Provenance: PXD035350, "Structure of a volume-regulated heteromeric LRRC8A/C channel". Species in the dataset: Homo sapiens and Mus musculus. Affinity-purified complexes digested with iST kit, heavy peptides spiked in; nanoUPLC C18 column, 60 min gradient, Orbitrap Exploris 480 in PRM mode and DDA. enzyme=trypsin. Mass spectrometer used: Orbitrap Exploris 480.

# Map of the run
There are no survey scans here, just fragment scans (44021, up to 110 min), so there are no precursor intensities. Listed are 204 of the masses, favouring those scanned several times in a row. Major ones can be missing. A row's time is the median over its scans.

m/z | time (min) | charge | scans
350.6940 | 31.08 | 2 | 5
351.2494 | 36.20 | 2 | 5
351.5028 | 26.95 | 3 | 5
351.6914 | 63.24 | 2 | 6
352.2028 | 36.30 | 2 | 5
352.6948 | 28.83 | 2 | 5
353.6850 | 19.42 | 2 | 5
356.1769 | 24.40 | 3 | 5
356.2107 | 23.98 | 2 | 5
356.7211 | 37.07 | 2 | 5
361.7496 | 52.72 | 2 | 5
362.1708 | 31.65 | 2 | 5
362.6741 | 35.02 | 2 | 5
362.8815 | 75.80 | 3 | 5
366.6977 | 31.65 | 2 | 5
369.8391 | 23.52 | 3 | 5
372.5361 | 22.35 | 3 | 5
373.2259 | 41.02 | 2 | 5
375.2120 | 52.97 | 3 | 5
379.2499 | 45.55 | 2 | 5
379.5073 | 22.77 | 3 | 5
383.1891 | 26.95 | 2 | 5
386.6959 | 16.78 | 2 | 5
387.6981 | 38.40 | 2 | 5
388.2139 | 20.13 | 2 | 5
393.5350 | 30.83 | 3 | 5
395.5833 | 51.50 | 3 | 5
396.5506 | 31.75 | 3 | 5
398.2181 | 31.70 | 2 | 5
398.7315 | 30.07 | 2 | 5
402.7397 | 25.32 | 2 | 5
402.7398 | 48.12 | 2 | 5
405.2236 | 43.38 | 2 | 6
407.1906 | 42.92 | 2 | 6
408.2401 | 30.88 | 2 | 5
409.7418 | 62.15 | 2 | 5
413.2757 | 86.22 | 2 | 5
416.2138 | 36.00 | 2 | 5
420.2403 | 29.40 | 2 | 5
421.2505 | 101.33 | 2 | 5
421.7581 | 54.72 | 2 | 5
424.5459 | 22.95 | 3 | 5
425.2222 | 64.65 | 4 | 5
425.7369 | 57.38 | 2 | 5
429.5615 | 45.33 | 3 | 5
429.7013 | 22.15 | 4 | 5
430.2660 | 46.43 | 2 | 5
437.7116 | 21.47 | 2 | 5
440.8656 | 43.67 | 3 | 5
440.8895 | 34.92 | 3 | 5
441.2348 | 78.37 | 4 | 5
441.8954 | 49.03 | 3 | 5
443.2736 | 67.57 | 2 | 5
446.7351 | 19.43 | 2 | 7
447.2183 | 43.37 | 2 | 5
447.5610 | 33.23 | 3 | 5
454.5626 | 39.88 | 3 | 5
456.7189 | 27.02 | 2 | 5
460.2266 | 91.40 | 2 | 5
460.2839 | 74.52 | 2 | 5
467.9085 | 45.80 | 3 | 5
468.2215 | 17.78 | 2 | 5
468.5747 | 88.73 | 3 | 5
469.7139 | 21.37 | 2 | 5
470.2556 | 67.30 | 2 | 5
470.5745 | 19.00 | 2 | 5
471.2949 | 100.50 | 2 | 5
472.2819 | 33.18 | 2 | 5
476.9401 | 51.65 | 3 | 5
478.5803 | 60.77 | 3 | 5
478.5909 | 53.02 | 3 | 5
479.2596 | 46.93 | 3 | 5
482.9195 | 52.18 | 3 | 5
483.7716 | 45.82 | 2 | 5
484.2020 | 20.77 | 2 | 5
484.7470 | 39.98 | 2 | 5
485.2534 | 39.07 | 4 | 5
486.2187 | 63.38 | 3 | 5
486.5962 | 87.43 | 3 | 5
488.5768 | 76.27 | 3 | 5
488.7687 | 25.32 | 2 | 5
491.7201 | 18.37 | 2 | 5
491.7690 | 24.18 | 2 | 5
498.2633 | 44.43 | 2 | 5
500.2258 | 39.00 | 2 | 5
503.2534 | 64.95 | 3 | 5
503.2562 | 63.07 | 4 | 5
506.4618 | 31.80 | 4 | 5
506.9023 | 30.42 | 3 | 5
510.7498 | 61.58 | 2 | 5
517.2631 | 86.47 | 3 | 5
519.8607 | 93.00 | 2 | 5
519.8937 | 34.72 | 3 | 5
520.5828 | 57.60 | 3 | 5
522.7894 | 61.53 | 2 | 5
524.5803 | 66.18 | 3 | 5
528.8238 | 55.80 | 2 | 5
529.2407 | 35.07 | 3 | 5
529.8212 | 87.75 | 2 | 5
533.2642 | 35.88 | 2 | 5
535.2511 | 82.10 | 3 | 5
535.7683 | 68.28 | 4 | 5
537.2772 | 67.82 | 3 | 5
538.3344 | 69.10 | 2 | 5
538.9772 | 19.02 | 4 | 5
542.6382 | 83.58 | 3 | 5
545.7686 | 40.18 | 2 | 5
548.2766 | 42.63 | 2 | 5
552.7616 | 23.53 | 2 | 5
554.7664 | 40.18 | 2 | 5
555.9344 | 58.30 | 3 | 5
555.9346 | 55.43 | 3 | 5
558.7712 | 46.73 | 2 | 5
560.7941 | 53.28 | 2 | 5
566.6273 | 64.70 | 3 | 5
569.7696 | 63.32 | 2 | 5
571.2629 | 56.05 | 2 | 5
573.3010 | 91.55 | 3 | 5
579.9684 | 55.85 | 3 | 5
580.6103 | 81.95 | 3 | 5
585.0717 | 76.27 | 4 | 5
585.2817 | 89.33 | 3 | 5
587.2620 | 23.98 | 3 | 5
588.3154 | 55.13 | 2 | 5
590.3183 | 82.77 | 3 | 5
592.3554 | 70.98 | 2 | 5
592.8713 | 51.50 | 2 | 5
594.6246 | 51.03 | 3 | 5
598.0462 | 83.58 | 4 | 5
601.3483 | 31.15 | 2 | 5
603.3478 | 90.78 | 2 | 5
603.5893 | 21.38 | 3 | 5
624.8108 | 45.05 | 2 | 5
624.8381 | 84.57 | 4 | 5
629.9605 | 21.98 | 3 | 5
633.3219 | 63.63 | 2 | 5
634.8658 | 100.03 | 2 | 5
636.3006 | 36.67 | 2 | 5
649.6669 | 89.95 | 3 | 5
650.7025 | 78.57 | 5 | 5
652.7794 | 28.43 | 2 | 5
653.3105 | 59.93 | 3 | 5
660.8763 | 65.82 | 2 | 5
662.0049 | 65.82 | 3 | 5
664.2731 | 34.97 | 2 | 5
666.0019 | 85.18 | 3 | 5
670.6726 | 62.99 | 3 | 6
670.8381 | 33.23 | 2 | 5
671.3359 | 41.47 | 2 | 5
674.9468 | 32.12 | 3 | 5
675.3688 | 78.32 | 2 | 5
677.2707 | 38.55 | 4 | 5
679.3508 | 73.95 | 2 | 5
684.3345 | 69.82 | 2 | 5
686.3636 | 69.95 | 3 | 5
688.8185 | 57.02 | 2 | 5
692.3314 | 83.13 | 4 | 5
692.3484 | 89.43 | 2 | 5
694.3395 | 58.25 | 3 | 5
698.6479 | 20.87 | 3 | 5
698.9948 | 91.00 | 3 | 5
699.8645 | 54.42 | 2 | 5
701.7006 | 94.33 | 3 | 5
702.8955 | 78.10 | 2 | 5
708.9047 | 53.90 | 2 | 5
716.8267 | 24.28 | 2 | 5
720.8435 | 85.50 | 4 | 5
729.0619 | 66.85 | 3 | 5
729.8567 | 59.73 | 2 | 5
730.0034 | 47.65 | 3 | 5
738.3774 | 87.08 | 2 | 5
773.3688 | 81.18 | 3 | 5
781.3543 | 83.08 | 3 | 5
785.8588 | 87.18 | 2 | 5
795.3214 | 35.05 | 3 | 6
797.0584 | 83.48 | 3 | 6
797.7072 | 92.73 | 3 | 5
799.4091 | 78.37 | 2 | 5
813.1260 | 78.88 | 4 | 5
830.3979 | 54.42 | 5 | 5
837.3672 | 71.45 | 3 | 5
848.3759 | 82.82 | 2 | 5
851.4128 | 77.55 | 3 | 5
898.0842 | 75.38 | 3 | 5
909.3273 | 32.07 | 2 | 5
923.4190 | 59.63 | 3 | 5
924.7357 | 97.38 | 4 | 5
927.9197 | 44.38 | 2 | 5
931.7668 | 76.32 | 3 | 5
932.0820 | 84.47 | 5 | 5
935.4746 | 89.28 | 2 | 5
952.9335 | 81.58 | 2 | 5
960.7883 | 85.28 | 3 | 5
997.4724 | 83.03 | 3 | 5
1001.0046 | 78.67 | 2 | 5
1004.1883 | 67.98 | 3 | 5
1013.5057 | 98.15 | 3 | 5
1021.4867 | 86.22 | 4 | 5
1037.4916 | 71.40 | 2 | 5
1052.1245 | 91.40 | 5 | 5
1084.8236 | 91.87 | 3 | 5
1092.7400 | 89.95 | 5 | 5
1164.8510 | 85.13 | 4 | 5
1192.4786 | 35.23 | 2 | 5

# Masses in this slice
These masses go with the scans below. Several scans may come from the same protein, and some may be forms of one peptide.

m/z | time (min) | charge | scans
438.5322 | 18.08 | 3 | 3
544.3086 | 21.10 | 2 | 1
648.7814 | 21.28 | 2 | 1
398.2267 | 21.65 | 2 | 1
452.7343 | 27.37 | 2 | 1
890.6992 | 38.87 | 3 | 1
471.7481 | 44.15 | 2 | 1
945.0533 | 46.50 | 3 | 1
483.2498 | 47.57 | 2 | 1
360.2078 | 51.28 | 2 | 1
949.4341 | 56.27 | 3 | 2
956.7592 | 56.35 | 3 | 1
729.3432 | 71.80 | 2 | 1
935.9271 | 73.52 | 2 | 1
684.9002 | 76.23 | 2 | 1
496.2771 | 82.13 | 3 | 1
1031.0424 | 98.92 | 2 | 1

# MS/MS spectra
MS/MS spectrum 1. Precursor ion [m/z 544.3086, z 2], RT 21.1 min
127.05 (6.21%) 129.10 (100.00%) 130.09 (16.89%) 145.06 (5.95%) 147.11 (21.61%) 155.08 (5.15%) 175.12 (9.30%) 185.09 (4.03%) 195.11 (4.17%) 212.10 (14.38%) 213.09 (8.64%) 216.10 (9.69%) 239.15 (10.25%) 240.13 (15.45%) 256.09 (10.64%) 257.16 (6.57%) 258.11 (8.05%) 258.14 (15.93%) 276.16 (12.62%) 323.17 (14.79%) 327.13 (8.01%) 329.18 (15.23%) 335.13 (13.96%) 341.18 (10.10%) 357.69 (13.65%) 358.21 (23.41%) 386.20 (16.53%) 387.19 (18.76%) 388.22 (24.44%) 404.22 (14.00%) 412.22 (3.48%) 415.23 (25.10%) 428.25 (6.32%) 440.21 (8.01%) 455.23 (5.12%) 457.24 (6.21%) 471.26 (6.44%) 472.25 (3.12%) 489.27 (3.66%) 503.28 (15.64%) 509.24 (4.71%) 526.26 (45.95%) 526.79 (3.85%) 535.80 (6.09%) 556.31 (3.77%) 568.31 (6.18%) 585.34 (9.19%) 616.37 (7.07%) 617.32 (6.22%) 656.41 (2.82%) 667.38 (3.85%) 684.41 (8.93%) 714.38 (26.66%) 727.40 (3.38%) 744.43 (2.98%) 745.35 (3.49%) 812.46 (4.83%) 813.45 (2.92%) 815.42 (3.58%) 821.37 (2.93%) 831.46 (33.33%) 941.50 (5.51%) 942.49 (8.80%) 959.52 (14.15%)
Labelled peaks:
- y1-H2O, 129.10
- y7, 831.46
- y1, 147.11
- y3-NH3, 387.19
- y1-NH3, 130.09
- y3-H2O, 386.20
- y2-H2O, 258.14
- y4, 503.28
- b2-NH3, 240.13
- SQL internal, 329.18
- y8, 959.52
- y3, 404.22
- y2, 276.16
- b2-H2O, 239.15
- b5, 585.34
- b6, 684.41
- y8-NH3, 942.49
- y5, 616.37
- b2, 257.16
- b8 2+, 471.26
- SQLV internal, 428.25
- QSQL internal, 457.24
- b5-NH3, 568.31
- p-NH3 2+, 535.80
- b8, 941.50
- b4-NH3, 455.23
- b7, 812.46
- b6-NH3, 667.38
- y6-NH3, 727.40
- b4, 472.25
- y6, 744.43
- y7-H2O, 813.45
- a6, 656.41
What it could be:
#1 KQSQLVQEK	99%
Protein: Alpha-taxilin (TXLNA, P40222)

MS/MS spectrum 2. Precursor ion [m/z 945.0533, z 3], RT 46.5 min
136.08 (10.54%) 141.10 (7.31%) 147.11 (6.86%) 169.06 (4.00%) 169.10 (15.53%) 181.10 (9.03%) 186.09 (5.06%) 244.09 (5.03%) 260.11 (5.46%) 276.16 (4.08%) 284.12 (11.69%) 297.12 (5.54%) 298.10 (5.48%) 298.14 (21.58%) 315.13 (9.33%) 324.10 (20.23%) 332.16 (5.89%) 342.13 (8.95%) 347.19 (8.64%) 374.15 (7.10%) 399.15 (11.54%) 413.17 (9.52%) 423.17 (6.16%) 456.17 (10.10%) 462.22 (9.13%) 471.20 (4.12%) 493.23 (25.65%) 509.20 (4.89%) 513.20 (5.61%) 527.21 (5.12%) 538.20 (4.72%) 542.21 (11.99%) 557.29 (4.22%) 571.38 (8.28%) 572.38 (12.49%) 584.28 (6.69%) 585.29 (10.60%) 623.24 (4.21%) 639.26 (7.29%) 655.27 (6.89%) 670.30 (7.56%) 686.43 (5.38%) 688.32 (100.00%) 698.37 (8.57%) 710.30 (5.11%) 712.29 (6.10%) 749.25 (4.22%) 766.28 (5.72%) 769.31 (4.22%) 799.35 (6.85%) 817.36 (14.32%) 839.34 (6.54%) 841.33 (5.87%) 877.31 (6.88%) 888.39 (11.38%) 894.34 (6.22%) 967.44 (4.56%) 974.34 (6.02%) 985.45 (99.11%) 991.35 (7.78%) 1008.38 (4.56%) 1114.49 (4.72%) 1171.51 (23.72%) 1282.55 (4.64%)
Labelled peaks:
- y6, 688.32
- y9, 985.45
- y9 2+, 493.23
- y11, 1171.51
- EPA internal, 298.14
- b2, 324.10
- PA internal, 169.10
- y7, 817.36
- PEDAE internal, 542.21
- PGE internal, 284.12
- PGED internal, 399.15
- y8, 888.39
- immonium Y, 136.08
- PGEDG internal, 456.17
- PEDA internal, 413.17
- QGE internal, 315.13
- y4, 462.22
- PED internal, 342.13
- y3, 347.19
- b9-NH3, 991.35
- y6-H2O, 670.30
- PA-CO internal, 141.10
- PAEPED internal, 639.26
- b7-NH3, 877.31
- y1, 147.11
- y7-H2O, 799.35
- b7, 894.34
- b3, 423.17
- b6, 766.28
- QGE-H2O internal, 297.12
- C(+57.02)V internal, 260.11
- PGEDGA internal, 527.21
- QG internal, 186.09
- DGA internal, 244.09
- b4, 538.20
- y10, 1114.49
- y12-NH3, 1282.55
- b9, 1008.38
- y9-H2O, 967.44
- b6-NH3, 749.25
- y2, 276.16
What it could be:
#1 YC(+57.02)VDNNQGGPGEDGAQGEPAEPEDAEK	99%
Protein: Alpha-taxilin (TXLNA, P40222)

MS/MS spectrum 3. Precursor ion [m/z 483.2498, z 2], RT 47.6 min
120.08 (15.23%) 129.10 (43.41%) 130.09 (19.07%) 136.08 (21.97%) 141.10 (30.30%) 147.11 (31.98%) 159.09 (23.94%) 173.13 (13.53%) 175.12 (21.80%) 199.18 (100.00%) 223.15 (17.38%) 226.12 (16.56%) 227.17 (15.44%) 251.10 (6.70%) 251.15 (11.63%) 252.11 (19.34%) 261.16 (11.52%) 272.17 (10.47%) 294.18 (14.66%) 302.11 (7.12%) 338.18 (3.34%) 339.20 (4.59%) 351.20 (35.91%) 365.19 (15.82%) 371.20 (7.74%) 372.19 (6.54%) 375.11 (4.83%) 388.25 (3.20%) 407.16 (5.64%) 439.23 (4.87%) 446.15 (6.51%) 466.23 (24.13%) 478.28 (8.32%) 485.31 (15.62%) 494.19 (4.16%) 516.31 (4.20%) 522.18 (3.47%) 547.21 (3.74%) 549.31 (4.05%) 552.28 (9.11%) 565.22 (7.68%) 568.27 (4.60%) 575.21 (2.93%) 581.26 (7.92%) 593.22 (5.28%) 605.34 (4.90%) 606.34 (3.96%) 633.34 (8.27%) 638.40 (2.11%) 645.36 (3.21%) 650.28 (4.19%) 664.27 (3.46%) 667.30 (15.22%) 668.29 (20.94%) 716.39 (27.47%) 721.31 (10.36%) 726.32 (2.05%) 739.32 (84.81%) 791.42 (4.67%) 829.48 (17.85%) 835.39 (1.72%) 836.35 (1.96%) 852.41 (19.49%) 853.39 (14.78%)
Labelled peaks:
- a2, 199.18
- y7, 739.32
- y1-H2O, 129.10
- y3, 351.20
- y1, 147.11
- y4, 466.23
- y6, 668.29
- y8, 852.41
- y1-NH3, 130.09
- b2, 227.17
- immonium F, 120.08
- y2, 294.18
- y7-H2O, 721.31
- y5, 581.26
- SDDG internal, 375.11
- y6-H2O, 650.28
What it could be:
#1 IIASDDGFK	99%
Protein: Galectin-7 (LGALS7, P47929)

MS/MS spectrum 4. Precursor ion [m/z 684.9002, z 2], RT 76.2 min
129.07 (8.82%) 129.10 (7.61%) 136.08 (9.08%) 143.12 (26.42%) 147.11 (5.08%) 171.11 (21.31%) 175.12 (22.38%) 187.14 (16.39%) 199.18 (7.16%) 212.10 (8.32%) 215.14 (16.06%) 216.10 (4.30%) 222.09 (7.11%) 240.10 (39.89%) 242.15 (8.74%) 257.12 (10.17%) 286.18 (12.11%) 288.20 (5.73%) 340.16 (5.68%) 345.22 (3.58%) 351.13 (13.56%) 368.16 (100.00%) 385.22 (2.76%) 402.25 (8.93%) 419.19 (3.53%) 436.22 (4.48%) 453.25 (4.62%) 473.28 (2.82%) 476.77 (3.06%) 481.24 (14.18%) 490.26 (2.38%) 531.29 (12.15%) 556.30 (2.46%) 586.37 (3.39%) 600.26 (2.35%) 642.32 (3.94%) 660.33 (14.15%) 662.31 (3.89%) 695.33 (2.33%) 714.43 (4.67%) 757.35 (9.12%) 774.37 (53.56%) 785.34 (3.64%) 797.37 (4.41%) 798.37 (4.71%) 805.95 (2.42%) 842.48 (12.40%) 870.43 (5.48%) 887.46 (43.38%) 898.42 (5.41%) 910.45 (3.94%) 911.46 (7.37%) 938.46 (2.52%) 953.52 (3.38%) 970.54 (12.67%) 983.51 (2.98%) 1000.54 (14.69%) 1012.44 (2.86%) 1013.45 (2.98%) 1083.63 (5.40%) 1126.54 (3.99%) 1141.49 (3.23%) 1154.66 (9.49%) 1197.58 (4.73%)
Labelled peaks:
- y1, 175.12
- a2, 187.14
- b2, 215.14
- y8, 970.54
- y7, 842.48
- b3, 286.18
- y10, 1154.66
- y9, 1083.63
- y6, 714.43
- y3, 345.22
- y5, 586.37
- y8-NH3, 953.52
- y4, 473.28
What it could be:
#1 TLALQQQLQAVR	99%
Protein: SWI/SNF-related matrix-associated actin-dependent regulator of chromatin subfamily E member 1-related (HMG20B, Q9P0W2)

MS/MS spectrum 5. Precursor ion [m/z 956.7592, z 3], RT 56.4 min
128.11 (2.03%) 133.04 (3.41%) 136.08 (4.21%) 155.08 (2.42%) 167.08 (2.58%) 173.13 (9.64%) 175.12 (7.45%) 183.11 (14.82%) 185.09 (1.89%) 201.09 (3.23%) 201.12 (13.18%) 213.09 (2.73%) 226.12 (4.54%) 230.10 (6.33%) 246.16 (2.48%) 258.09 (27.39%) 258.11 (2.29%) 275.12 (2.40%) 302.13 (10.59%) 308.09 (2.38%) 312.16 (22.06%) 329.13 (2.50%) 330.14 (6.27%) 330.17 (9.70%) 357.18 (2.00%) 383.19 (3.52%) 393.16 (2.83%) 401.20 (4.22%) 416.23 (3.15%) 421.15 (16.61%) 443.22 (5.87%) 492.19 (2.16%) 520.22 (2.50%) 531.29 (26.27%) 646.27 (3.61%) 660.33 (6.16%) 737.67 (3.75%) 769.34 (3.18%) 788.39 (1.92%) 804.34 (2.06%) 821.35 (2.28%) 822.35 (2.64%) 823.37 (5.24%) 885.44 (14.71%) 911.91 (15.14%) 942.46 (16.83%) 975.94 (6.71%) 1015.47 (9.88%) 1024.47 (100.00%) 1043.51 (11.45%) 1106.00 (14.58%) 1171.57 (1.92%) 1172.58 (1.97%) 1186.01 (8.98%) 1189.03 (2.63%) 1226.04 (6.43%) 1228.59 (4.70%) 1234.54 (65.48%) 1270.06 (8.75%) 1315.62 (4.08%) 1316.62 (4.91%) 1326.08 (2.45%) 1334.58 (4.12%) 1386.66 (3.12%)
Labelled peaks:
- y21 2+, 1024.47
- y24 2+, 1234.54
- PC(+57.02) internal, 258.09
- y5, 531.29
- b3-H2O, 312.16
- y9, 942.46
- PC(+57.02)Y internal, 421.15
- y18 2+, 911.91
- b2-H2O, 183.11
- y8, 885.44
- y22 2+, 1106.00
- b2, 201.12
- y10, 1043.51
- TEA internal, 302.13
- y21-H2O 2+, 1015.47
- b3, 330.17
- a2, 173.13
- y23 2+, 1186.01
- y25 2+, 1270.06
- y1, 175.12
- y20 2+, 975.94
- y24-NH3 2+, 1226.04
- PC(+57.02)-CO internal, 230.10
- y6, 660.33
- y8 2+, 443.22
- y13 M+1, 1316.62
- y12, 1228.59
- PQ internal, 226.12
- b4, 401.20
- immonium Y, 136.08
- y26 2+, 1334.58
- y13, 1315.62
- PC(+57.02)YPGA internal, 646.27
- b4-H2O, 383.19
- immonium C(cam), 133.04
- EA internal, 201.09
- y15 2+, 769.34
- y4-H2O, 416.23
- y14, 1386.66
- PS-H2O internal, 167.08
- APC(+57.02) internal, 329.13
- y2, 246.16
- y26-NH3 2+, 1326.08
- PG internal, 155.08
- QE internal, 258.11
- b7, 821.35
- APC(+57.02)Y internal, 492.19
- APST internal, 357.18
- y11 M+1, 1172.58
- y11, 1171.57
- y7, 788.39
- PS internal, 185.09
What it could be:
#1 VTEAPC(+57.02)YPGAPSTEASGQTGPQEPTSAR plus a sodium ion in place of a proton (+21.982 Da), site not determined	90%
Protein: Alpha-taxilin (TXLNA, P40222)

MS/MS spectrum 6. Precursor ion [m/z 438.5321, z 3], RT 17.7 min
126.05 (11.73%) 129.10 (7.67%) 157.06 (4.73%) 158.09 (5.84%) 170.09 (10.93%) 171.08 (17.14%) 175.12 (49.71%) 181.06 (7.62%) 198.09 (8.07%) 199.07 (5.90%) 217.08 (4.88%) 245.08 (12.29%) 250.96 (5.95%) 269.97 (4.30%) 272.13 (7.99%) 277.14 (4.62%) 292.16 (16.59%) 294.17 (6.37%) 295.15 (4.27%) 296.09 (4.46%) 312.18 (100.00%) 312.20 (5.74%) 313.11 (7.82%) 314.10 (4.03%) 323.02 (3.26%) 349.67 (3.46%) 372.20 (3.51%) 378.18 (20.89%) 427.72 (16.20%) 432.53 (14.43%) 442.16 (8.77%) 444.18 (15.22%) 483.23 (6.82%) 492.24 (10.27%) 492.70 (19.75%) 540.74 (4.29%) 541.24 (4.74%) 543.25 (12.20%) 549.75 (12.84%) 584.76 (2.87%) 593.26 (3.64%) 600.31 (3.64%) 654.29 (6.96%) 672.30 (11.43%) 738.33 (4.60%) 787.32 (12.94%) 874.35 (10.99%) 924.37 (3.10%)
Labelled peaks:
- y2, 312.18
- y1, 175.12
- y6 2+, 378.18
- b9-H2O 2+, 492.70
- y4 2+, 292.16
- y7 2+, 427.72
- GDRD internal, 444.18
- p-H2O 3+, 432.53
- y9 2+, 549.75
- DE internal, 245.08
- y8 2+, 492.24
- b4-H2O, 442.16
- b2-H2O, 198.09
- DR internal, 272.13
- b3-H2O, 313.11
- y8-H2O 2+, 483.23
- y2-H2O, 294.17
- b2-NH3, 199.07
- y1-NH3, 158.09
- DE-CO internal, 217.08
- y9-NH3 2+, 541.24
- y6-NH3, 738.33
- y9-H2O 2+, 540.74
- y2-NH3, 295.15
- b3-NH3, 314.10
- y10 2+, 593.26
- y5 2+, 349.67
- y10-NH3 2+, 584.76
What it could be:
#1 QSDEVGDRDHR	99%
Protein: Alpha-taxilin (TXLNA, P40222)

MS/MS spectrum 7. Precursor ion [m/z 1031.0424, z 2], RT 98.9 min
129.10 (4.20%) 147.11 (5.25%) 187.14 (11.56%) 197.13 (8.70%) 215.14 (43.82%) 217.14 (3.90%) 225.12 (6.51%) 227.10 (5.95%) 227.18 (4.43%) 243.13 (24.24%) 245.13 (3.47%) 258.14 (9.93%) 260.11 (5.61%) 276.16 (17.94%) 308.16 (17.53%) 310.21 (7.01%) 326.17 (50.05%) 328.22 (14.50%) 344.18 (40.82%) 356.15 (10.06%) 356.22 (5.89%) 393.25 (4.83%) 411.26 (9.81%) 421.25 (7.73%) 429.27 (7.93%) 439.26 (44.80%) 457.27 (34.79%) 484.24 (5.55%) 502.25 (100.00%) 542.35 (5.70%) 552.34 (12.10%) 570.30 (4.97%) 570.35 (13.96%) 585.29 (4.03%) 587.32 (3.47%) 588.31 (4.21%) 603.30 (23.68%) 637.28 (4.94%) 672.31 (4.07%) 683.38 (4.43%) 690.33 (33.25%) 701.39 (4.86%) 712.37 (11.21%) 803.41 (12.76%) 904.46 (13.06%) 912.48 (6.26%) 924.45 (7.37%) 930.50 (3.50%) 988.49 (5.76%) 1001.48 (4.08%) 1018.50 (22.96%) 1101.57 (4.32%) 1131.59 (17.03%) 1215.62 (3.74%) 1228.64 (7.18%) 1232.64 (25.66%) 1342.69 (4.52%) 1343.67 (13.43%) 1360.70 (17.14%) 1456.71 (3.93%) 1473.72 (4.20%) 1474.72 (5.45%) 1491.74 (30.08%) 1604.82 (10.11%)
Labelled peaks:
- y4, 502.25
- b3-H2O, 326.17
- b4-H2O, 439.26
- a2, 215.14
- b3, 344.18
- b4, 457.27
- y6, 690.33
- y13, 1491.74
- y11, 1232.64
- b2, 243.13
- y5, 603.30
- y9, 1018.50
- y2, 276.16
- y12, 1360.70
- y10, 1131.59
- ITL internal, 328.22
- b5, 570.35
- y12-NH3, 1343.67
- y8, 904.46
- y7, 803.41
- b5-H2O, 552.34
- y14, 1604.82
- PEE internal, 356.15
- y2-H2O, 258.14
- a4, 429.27
- ITL-H2O internal, 310.21
- b2-H2O, 225.12
- b8-H2O, 912.48
- PE internal, 227.10
- a5, 542.35
- MQ internal, 260.11
- y4-H2O, 484.24
- y13-NH3, 1474.72
- y1, 147.11
- b6, 701.39
- y12-H2O, 1342.69
- LL internal, 227.18
- b6-H2O, 683.38
- y1-H2O, 129.10
- y13-H2O, 1473.72
- y9-NH3, 1001.48
- y6-H2O, 672.31
- y5-H2O, 585.29
- LM-CO internal, 217.14
- y11-NH3, 1215.62
- b8, 930.50
- LM internal, 245.13
What it could be:
#1 EITLLMQTLNTLSTPEEK	99%
Protein: Alpha-taxilin (TXLNA, P40222)

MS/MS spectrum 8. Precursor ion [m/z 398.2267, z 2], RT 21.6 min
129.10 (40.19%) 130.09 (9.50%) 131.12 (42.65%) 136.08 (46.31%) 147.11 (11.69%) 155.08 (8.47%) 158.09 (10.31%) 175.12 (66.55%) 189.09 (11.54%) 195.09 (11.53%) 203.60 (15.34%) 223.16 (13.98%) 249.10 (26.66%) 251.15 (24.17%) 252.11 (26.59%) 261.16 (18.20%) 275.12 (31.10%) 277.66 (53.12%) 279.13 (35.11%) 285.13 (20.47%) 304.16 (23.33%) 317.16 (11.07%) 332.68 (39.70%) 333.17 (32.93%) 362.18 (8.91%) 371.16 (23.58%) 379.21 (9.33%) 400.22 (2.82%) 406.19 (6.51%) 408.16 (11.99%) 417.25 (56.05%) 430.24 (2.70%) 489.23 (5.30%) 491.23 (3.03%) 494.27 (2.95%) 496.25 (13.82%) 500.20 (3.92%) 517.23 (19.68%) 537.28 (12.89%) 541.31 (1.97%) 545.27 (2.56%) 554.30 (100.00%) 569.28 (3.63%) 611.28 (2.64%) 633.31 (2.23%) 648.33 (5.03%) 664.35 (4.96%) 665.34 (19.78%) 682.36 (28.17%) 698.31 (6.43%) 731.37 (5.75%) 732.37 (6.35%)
Labelled peaks:
- y1, 175.12
- y3, 417.25
- y6-H2O 2+, 332.68
- y6-NH3 2+, 333.17
- y6, 682.36
- b2, 251.15
- y2, 304.16
- y6-NH3, 665.34
- a2, 223.16
- y1-NH3, 158.09
- b4, 379.21
- y6-H2O, 664.35
- y3-NH3, 400.22
What it could be:
#1 LHGAIER	70%
#2 LHGALER	5%
#3 something else	25%
Protein: SWI/SNF-related matrix-associated actin-dependent regulator of chromatin subfamily E member 1-related (HMG20B, Q9P0W2) (or a close relative), if the peptide is right

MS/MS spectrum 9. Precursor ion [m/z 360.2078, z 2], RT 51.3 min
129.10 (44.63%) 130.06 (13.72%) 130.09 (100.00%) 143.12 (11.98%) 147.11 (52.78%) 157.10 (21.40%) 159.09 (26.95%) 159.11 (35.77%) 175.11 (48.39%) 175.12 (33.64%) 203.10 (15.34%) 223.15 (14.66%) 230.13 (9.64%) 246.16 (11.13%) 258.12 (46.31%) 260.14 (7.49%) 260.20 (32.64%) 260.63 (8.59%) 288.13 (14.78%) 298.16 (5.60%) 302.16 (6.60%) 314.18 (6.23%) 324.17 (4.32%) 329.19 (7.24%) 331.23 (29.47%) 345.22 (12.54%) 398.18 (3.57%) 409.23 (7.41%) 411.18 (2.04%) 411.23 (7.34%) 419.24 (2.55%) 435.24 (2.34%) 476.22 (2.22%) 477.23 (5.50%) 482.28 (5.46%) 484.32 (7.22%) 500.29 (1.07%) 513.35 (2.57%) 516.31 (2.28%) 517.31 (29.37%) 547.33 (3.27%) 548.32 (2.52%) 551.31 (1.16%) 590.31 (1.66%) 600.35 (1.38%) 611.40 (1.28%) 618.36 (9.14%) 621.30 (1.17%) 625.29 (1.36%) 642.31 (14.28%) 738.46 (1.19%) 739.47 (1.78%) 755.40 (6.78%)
Labelled peaks: none made
What it could be: unassigned

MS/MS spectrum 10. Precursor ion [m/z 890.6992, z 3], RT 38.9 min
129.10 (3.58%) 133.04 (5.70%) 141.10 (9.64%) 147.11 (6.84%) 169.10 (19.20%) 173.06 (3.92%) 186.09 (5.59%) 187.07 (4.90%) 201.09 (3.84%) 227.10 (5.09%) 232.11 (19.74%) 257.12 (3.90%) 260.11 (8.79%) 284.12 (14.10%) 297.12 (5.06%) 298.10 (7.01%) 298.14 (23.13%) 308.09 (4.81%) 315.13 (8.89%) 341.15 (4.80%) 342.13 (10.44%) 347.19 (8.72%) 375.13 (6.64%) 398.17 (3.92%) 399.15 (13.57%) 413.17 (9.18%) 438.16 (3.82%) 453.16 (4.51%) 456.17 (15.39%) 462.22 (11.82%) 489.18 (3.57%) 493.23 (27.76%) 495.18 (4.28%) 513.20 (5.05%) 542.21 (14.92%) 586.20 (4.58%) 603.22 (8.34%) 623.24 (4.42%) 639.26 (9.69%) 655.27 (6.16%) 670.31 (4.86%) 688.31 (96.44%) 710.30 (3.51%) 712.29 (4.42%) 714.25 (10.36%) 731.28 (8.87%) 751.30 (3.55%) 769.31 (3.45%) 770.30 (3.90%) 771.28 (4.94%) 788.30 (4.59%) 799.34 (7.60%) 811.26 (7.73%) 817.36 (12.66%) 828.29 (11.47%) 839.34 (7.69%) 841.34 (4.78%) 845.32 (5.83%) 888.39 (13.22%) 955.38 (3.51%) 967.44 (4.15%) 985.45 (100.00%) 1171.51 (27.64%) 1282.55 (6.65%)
Compared with scan 2, this peptide measures about 163.06 Da lighter. Recurring here: that scan's y3, y4, y6, y7, y8, y9, y9 2+ and y11. Moved by the same mass: that scan's b3 to 260.11 (b2 here), b4 to 375.13 (b3 here), b6 to 603.22 (b5 here), b7 to 731.28 (b6 here), b9 to 845.32 (b8 here).
Labelled peaks:
- y9, 985.45
- y6, 688.31
- y9 2+, 493.23
- y11, 1171.51
- EPA internal, 298.14
- a2, 232.11
- PA internal, 169.10
- PGEDG internal, 456.17
- PEDAE internal, 542.21
- PGE internal, 284.12
- PGED internal, 399.15
- y8, 888.39
- y7, 817.36
- y4, 462.22
- b8-NH3, 828.29
- PED internal, 342.13
- b6-NH3, 714.25
- PAEPED internal, 639.26
- PA-CO internal, 141.10
- PEDA internal, 413.17
- QGE internal, 315.13
- b6, 731.28
- b2, 260.11
- y3, 347.19
- b5, 603.22
- y7-H2O, 799.34
- y1, 147.11
- y12-NH3, 1282.55
- b3, 375.13
- b8, 845.32
- a1, 133.04
- QG internal, 186.09
- EP internal, 227.10
- QGE-H2O internal, 297.12
- GE internal, 187.07
- y6-H2O, 670.31
- GPGE internal, 341.15
- b7, 788.30
- b5-NH3, 586.20
- y9-H2O, 967.44
- DG internal, 173.06
- GAQ internal, 257.12
- AE internal, 201.09
- y1-H2O, 129.10
- b4, 489.18
What it could be:
#1 C(+57.02)VDNNQGGPGEDGAQGEPAEPEDAEK	99%
Protein: Alpha-taxilin (TXLNA, P40222)

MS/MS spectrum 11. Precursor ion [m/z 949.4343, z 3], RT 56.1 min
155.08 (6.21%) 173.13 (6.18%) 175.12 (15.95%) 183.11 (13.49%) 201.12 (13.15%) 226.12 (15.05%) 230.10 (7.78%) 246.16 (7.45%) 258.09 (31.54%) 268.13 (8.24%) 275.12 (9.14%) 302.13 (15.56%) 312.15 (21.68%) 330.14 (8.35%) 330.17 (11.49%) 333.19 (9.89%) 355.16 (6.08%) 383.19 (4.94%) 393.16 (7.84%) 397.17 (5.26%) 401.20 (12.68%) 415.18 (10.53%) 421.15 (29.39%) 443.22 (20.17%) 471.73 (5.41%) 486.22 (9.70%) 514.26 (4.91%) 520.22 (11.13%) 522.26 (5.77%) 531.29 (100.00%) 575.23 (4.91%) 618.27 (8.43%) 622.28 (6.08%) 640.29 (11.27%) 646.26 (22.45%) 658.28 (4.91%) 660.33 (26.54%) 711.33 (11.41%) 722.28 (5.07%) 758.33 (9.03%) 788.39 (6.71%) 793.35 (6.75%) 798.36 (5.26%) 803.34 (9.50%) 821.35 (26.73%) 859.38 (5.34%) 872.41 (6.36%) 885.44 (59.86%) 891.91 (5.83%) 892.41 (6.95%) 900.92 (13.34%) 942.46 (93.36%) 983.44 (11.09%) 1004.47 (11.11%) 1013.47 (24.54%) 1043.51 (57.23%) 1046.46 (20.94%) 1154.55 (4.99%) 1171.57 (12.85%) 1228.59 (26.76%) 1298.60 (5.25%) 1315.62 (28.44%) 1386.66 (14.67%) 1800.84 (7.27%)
Relative to scan 5, this peptide measures about 21.97 Da lighter. The peaks in common include scan 5's y8, y8 2+, y9, y10, y11, y12, y13 and y14. Shifted by that mass, divided by the ion's charge: that scan's y18 2+ to 900.92, y21 2+ to 1013.47.
Labelled peaks:
- y5, 531.29
- y9, 942.46
- y8, 885.44
- y10, 1043.51
- PC(+57.02) internal, 258.09
- PC(+57.02)Y internal, 421.15
- y13, 1315.62
- y12, 1228.59
- b7, 821.35
- y6, 660.33
- y21 2+, 1013.47
- PC(+57.02)YPGA internal, 646.26
- b3-H2O, 312.15
- b10, 1046.46
- y8 2+, 443.22
- y1, 175.12
- TEA internal, 302.13
- PQ internal, 226.12
- y14, 1386.66
- b2-H2O, 183.11
- y18 2+, 900.92
- b2, 201.12
- y11, 1171.57
- b4, 401.20
- b3, 330.17
- PQEPTS internal, 640.29
- y21-H2O 2+, 1004.47
- PSTE internal, 415.18
- y3, 333.19
- PSTEA internal, 486.22
- b7-H2O, 803.34
- PC(+57.02)-CO internal, 230.10
- y2, 246.16
- y18, 1800.84
- y18-NH3 2+, 892.41
- a7, 793.35
- y7, 788.39
- PG internal, 155.08
- a2, 173.13
- PQE internal, 355.16
- y18-H2O 2+, 891.91
- y10 2+, 522.26
- y9 2+, 471.73
- y13-NH3, 1298.60
- y11-NH3, 1154.55
- b4-H2O, 383.19
- y5-NH3, 514.26
- b6, 658.28
- PC(+57.02)YPG internal, 575.23
What it could be:
#1 VTEAPC(+57.02)YPGAPSTEASGQTGPQEPTSAR	99%
Protein: Alpha-taxilin (TXLNA, P40222)

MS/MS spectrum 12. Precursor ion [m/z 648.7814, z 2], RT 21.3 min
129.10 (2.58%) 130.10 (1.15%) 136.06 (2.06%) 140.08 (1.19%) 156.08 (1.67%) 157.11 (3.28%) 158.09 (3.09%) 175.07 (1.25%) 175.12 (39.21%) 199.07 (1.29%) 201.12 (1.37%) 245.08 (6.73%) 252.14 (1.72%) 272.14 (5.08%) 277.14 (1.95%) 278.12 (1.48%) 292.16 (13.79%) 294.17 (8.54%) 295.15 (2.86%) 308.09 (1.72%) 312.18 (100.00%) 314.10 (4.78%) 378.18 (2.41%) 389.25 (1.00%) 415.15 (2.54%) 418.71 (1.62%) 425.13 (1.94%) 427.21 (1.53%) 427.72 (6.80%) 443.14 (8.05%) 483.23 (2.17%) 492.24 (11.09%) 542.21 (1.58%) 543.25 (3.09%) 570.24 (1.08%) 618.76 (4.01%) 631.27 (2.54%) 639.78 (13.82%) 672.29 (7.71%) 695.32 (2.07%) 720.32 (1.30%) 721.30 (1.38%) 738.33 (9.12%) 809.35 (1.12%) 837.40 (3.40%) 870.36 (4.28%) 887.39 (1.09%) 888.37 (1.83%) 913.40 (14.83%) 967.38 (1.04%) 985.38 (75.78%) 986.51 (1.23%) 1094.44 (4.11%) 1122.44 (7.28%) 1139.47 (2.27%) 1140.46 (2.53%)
Against scan 6, this peptide measures about 17.03 Da lighter. Recurring here: that scan's y1, y2, y6 2+, y7 2+ and y8 2+.
Labelled peaks:
- y2, 312.18
- b9, 985.38
- y1, 175.12
- p-H2O 2+, 639.78
- y8 2+, 492.24
- y6-NH3, 738.33
- y2-H2O, 294.17
- b4, 443.14
- b10, 1122.44
- y7 2+, 427.72
- DE internal, 245.08
- DR internal, 272.14
- b3, 314.10
- b8, 870.36
- a10, 1094.44
- y7-NH3, 837.40
- y1-H2O, 157.11
- y1-NH3, 158.09
- y2-NH3, 295.15
- a4, 415.15
- y6 2+, 378.18
- y8-H2O 2+, 483.23
- b4-H2O, 425.13
- y7-H2O 2+, 418.71
- b5, 542.21
- y3, 427.21
- b2, 199.07
- b9-H2O, 967.38
What it could be:
#1 (-17.03)-QSDEVGDRDHR	99%
Protein: Alpha-taxilin (TXLNA, P40222)

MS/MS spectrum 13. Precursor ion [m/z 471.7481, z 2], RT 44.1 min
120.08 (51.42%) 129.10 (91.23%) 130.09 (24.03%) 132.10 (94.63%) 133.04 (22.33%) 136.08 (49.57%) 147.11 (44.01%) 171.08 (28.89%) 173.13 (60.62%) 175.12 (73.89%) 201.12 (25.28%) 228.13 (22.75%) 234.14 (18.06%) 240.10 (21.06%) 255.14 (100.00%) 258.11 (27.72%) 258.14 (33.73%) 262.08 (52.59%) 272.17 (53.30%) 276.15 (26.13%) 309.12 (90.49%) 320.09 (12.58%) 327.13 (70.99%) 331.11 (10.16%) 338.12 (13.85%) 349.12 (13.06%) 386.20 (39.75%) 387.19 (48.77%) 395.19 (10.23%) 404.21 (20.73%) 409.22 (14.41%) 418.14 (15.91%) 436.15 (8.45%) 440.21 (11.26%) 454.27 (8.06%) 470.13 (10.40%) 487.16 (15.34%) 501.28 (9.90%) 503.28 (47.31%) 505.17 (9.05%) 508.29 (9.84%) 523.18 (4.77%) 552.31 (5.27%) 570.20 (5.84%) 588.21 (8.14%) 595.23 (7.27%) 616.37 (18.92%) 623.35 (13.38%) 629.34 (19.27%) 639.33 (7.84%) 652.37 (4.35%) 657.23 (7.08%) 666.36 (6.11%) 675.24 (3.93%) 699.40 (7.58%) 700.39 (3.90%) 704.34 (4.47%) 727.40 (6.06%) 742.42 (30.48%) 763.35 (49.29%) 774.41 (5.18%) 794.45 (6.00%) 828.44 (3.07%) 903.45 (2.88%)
Compared with scan 1, this peptide measures about 145.12 Da lighter. Recurring here: that scan's y1, y2, y3, y4 and y5. Moved by the same mass: that scan's b4 to 327.13 (b3 here), b5 to 440.21 (b4 here).
Labelled peaks:
- y1-H2O, 129.10
- b3-H2O, 309.12
- b3, 327.13
- y3-NH3, 387.19
- y4, 503.28
- y1, 147.11
- y3-H2O, 386.20
- y2-H2O, 258.14
- a2, 171.08
- y2, 276.15
- y1-NH3, 130.09
- y3, 404.21
- y5, 616.37
- b4, 440.21
- y6-NH3, 727.40
What it could be:
#1 (-17.03)-QSQLVQEK	99%
Protein: Alpha-taxilin (TXLNA, P40222)

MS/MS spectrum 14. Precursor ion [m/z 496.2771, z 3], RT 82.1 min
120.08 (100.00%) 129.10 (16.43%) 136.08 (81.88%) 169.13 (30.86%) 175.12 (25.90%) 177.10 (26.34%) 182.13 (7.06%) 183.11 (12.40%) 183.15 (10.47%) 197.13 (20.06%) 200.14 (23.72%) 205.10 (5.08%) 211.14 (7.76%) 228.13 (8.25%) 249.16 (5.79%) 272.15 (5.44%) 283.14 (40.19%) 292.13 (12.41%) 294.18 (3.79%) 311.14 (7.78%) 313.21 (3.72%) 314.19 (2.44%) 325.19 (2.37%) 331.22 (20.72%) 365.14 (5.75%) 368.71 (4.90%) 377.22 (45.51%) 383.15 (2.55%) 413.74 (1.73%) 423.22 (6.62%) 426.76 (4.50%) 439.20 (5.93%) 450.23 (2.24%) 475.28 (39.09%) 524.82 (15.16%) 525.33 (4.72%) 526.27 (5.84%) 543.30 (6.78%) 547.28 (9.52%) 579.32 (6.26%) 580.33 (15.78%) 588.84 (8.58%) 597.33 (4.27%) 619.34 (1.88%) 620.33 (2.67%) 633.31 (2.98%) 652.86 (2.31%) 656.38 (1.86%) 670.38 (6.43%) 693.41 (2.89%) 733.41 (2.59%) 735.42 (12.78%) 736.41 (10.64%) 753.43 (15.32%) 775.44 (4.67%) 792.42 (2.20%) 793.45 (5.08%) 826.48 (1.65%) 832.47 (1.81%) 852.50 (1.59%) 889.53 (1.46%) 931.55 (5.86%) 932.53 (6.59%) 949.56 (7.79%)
Labelled peaks:
- immonium F, 120.08
- immonium Y, 136.08
- y6 2+, 377.22
- a2, 283.14
- y8 2+, 475.28
- VP-CO internal, 169.13
- y1, 175.12
- QV-CO internal, 200.14
- y2, 331.22
- VP internal, 197.13
- y10-NH3 2+, 580.33
- y6, 753.43
- y9 2+, 524.82
- y6-H2O, 735.42
- YQ internal, 292.13
- y6-NH3, 736.41
- PL-CO internal, 183.15
- y10 2+, 588.84
- QV internal, 228.13
- y8, 949.56
- b2, 311.14
- PL internal, 211.14
- y4, 543.30
- PLPD internal, 423.22
- y8-NH3, 932.53
- y11 2+, 670.38
- PLPDR internal, 579.32
- b3, 439.20
- y8-H2O, 931.55
- y4-NH3, 526.27
- y4 2+, 272.15
- y6-NH3 2+, 368.71
- y7 2+, 426.76
- PVP internal, 294.18
- y2-H2O, 313.21
- y2-NH3, 314.19
- QVP internal, 325.19
- PVPLPD internal, 619.34
- y5, 656.38
- y7, 852.50
What it could be:
#1 FYQVPVPLPDRR	99%
Protein: Small ribosomal subunit protein uS7m (MRPS7, Q9Y2R9)

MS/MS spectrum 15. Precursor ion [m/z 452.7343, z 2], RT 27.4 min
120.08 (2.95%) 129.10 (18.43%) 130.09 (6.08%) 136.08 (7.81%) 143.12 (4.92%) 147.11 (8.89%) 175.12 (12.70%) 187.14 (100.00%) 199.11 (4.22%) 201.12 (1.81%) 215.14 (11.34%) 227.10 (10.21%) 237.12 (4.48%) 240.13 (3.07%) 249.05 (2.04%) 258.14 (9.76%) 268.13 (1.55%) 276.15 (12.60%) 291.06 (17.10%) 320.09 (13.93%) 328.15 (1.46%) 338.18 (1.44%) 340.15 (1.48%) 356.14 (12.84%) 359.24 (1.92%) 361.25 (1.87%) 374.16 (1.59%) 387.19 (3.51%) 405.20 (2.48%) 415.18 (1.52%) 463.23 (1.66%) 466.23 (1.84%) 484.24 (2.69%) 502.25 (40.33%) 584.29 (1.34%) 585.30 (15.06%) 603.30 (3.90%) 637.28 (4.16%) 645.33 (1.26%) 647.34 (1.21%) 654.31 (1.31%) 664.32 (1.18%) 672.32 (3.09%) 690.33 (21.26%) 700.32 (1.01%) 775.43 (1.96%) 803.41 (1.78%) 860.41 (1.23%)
Relative to scan 7, the neutral mass is about 1156.62 Da lighter. Shared peaks include scan 7's y1, y2, y4, y5, y6 and y7.
Labelled peaks:
- a2, 187.14
- y4, 502.25
- y6, 690.33
- y1-H2O, 129.10
- PEE internal, 356.14
- y2, 276.15
- b2, 215.14
- PE internal, 227.10
- y2-H2O, 258.14
- y1, 147.11
- y1-NH3, 130.09
- TP internal, 199.11
- y5, 603.30
- y3-H2O, 387.19
- y6-H2O, 672.32
- y4-H2O, 484.24
- y3, 405.20
- LS internal, 201.12
- y7, 803.41
- STPE internal, 415.18
- TPE internal, 328.15
What it could be:
#1 TLSTPEEK	99%
Protein: Alpha-taxilin (TXLNA, P40222) (or a close relative)

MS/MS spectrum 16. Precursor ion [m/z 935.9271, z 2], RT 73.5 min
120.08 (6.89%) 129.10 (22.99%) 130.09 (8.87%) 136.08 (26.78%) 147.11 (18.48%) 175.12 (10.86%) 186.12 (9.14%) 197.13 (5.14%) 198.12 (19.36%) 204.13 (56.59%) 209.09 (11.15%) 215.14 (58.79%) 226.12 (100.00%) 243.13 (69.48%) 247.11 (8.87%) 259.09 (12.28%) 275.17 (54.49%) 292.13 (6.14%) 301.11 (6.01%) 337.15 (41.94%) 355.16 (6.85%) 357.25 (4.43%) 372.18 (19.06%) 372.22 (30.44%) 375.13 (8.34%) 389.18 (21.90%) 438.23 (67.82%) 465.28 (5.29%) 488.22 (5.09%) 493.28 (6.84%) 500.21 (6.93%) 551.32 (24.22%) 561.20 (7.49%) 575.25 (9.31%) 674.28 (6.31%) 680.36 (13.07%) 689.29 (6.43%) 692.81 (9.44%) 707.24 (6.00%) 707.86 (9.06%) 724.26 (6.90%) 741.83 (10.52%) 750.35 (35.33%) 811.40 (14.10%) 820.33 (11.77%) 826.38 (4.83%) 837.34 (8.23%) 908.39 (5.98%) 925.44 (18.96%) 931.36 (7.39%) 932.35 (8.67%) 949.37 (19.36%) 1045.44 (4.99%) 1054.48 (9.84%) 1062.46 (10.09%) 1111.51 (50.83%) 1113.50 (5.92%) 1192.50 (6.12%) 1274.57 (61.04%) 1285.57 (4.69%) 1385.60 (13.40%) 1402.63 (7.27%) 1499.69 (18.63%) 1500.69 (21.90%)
Labelled peaks:
- PQ internal, 226.12
- b2, 243.13
- y4, 438.23
- y11, 1274.57
- a2, 215.14
- y2, 204.13
- y3, 275.17
- y10, 1111.51
- EPQ-H2O internal, 337.15
- y13 2+, 750.35
- immonium Y, 136.08
- y5, 551.32
- y1-H2O, 129.10
- PQY internal, 389.18
- y13 M+1, 1500.69
- PQ-CO internal, 198.12
- b3, 372.18
- y8, 925.44
- y13, 1499.69
- y1, 147.11
- y7, 811.40
- y12-NH3, 1385.60
- y6, 680.36
- EE internal, 259.09
- y13-NH3 2+, 741.83
- y9, 1054.48
- y12-H2O 2+, 692.81
- PQYGE internal, 575.25
- y2-H2O, 186.12
- y1-NH3, 130.09
- ENM internal, 375.13
- y12, 1402.63
- EPQ internal, 355.16
- PQYGEN internal, 689.29
- QY internal, 292.13
- GEN internal, 301.11
- NMEI internal, 488.22
What it could be:
#1 LEEPQYGENMEIYAGK	99%
Protein: BRISC and BRCA1-A complex member 2 (BABAM2, Q9NXR7)

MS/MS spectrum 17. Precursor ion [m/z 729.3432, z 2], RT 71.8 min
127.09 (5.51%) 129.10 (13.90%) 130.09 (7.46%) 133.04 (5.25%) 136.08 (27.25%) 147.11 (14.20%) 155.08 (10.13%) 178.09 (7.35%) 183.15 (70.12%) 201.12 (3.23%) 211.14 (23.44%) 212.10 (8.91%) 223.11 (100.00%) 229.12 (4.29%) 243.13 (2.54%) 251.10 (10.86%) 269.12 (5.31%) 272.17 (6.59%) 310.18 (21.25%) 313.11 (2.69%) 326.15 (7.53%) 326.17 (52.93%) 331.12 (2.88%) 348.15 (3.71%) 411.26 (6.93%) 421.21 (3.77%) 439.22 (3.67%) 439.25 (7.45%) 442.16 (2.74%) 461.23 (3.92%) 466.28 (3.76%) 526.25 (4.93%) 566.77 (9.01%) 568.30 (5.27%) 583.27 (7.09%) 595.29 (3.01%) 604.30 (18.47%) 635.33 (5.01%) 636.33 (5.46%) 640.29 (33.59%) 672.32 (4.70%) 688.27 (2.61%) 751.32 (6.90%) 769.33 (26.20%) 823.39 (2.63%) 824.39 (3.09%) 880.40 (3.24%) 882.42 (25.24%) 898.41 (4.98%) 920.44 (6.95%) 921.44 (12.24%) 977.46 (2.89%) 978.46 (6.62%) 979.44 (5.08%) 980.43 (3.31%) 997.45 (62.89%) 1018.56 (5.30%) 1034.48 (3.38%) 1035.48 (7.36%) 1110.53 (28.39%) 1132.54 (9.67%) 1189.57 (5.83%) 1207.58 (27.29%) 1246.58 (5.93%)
Labelled peaks:
- a2, 223.11
- PL-CO internal, 183.15
- y9, 997.45
- PLD internal, 326.17
- y6, 640.29
- y10, 1110.53
- y11, 1207.58
- immonium Y, 136.08
- y7, 769.33
- y8, 882.42
- PL internal, 211.14
- y2, 310.18
- y11 2+, 604.30
- y1, 147.11
- y1-H2O, 129.10
- b2, 251.10
- y1-NH3, 130.09
- PLDL internal, 439.25
- y5, 583.27
- y7-H2O, 751.32
- y11-H2O, 1189.57
- PLDLE internal, 568.30
- y9-H2O, 979.44
- y4, 526.25
- LD internal, 229.12
- y3-H2O, 421.21
- b3, 348.15
- y3, 439.22
- y9-NH3, 980.43
- LD-CO internal, 201.12
- y11-H2O 2+, 595.29
- EGGS internal, 331.12
- LE internal, 243.13
What it could be:
#1 SYPLDLEGGSEYK	99%
Protein: tRNA (cytidine(32)/guanosine(34)-2'-O)-methyltransferase (FTSJ1, Q9UET6)

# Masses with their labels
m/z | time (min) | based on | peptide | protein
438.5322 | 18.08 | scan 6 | QSDEVGDRDHR | TXLNA
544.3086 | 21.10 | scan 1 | KQSQLVQEK | TXLNA
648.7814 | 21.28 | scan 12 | (-17.03)-QSDEVGDRDHR | TXLNA
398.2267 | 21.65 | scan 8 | LHGAIER (uncertain) | HMG20B (or a close relative), if the peptide is right
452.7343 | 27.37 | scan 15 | TLSTPEEK | TXLNA (or a close relative)
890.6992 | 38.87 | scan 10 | C(+57.02)VDNNQGGPGEDGAQGEPAEPEDAEK | TXLNA
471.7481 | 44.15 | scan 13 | (-17.03)-QSQLVQEK | TXLNA
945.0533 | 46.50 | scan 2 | YC(+57.02)VDNNQGGPGEDGAQGEPAEPEDAEK | TXLNA
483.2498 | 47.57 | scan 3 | IIASDDGFK | LGALS7
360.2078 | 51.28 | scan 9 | unassigned | -
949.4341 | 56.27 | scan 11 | VTEAPC(+57.02)YPGAPSTEASGQTGPQEPTSAR | TXLNA
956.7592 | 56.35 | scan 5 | VTEAPC(+57.02)YPGAPSTEASGQTGPQEPTSAR with a sodium ion in place of a proton (+21.982 Da) (unlocalised) | TXLNA
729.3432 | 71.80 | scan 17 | SYPLDLEGGSEYK | FTSJ1
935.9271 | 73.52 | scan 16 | LEEPQYGENMEIYAGK | BABAM2
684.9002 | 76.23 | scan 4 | TLALQQQLQAVR | HMG20B
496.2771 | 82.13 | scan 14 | FYQVPVPLPDRR | MRPS7
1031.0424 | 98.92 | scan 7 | EITLLMQTLNTLSTPEEK | TXLNA

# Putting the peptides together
- Scans 1, 2, 5, 6, 7, 10, 11, 12, 13 and 15: 8 peptides of Alpha-taxilin (TXLNA, P40222). These scans cover residues 86-112, 147-157, 171-188, 216-224 and 518-545 of its 546 residues. 1 of the peptides could also come from a close relative.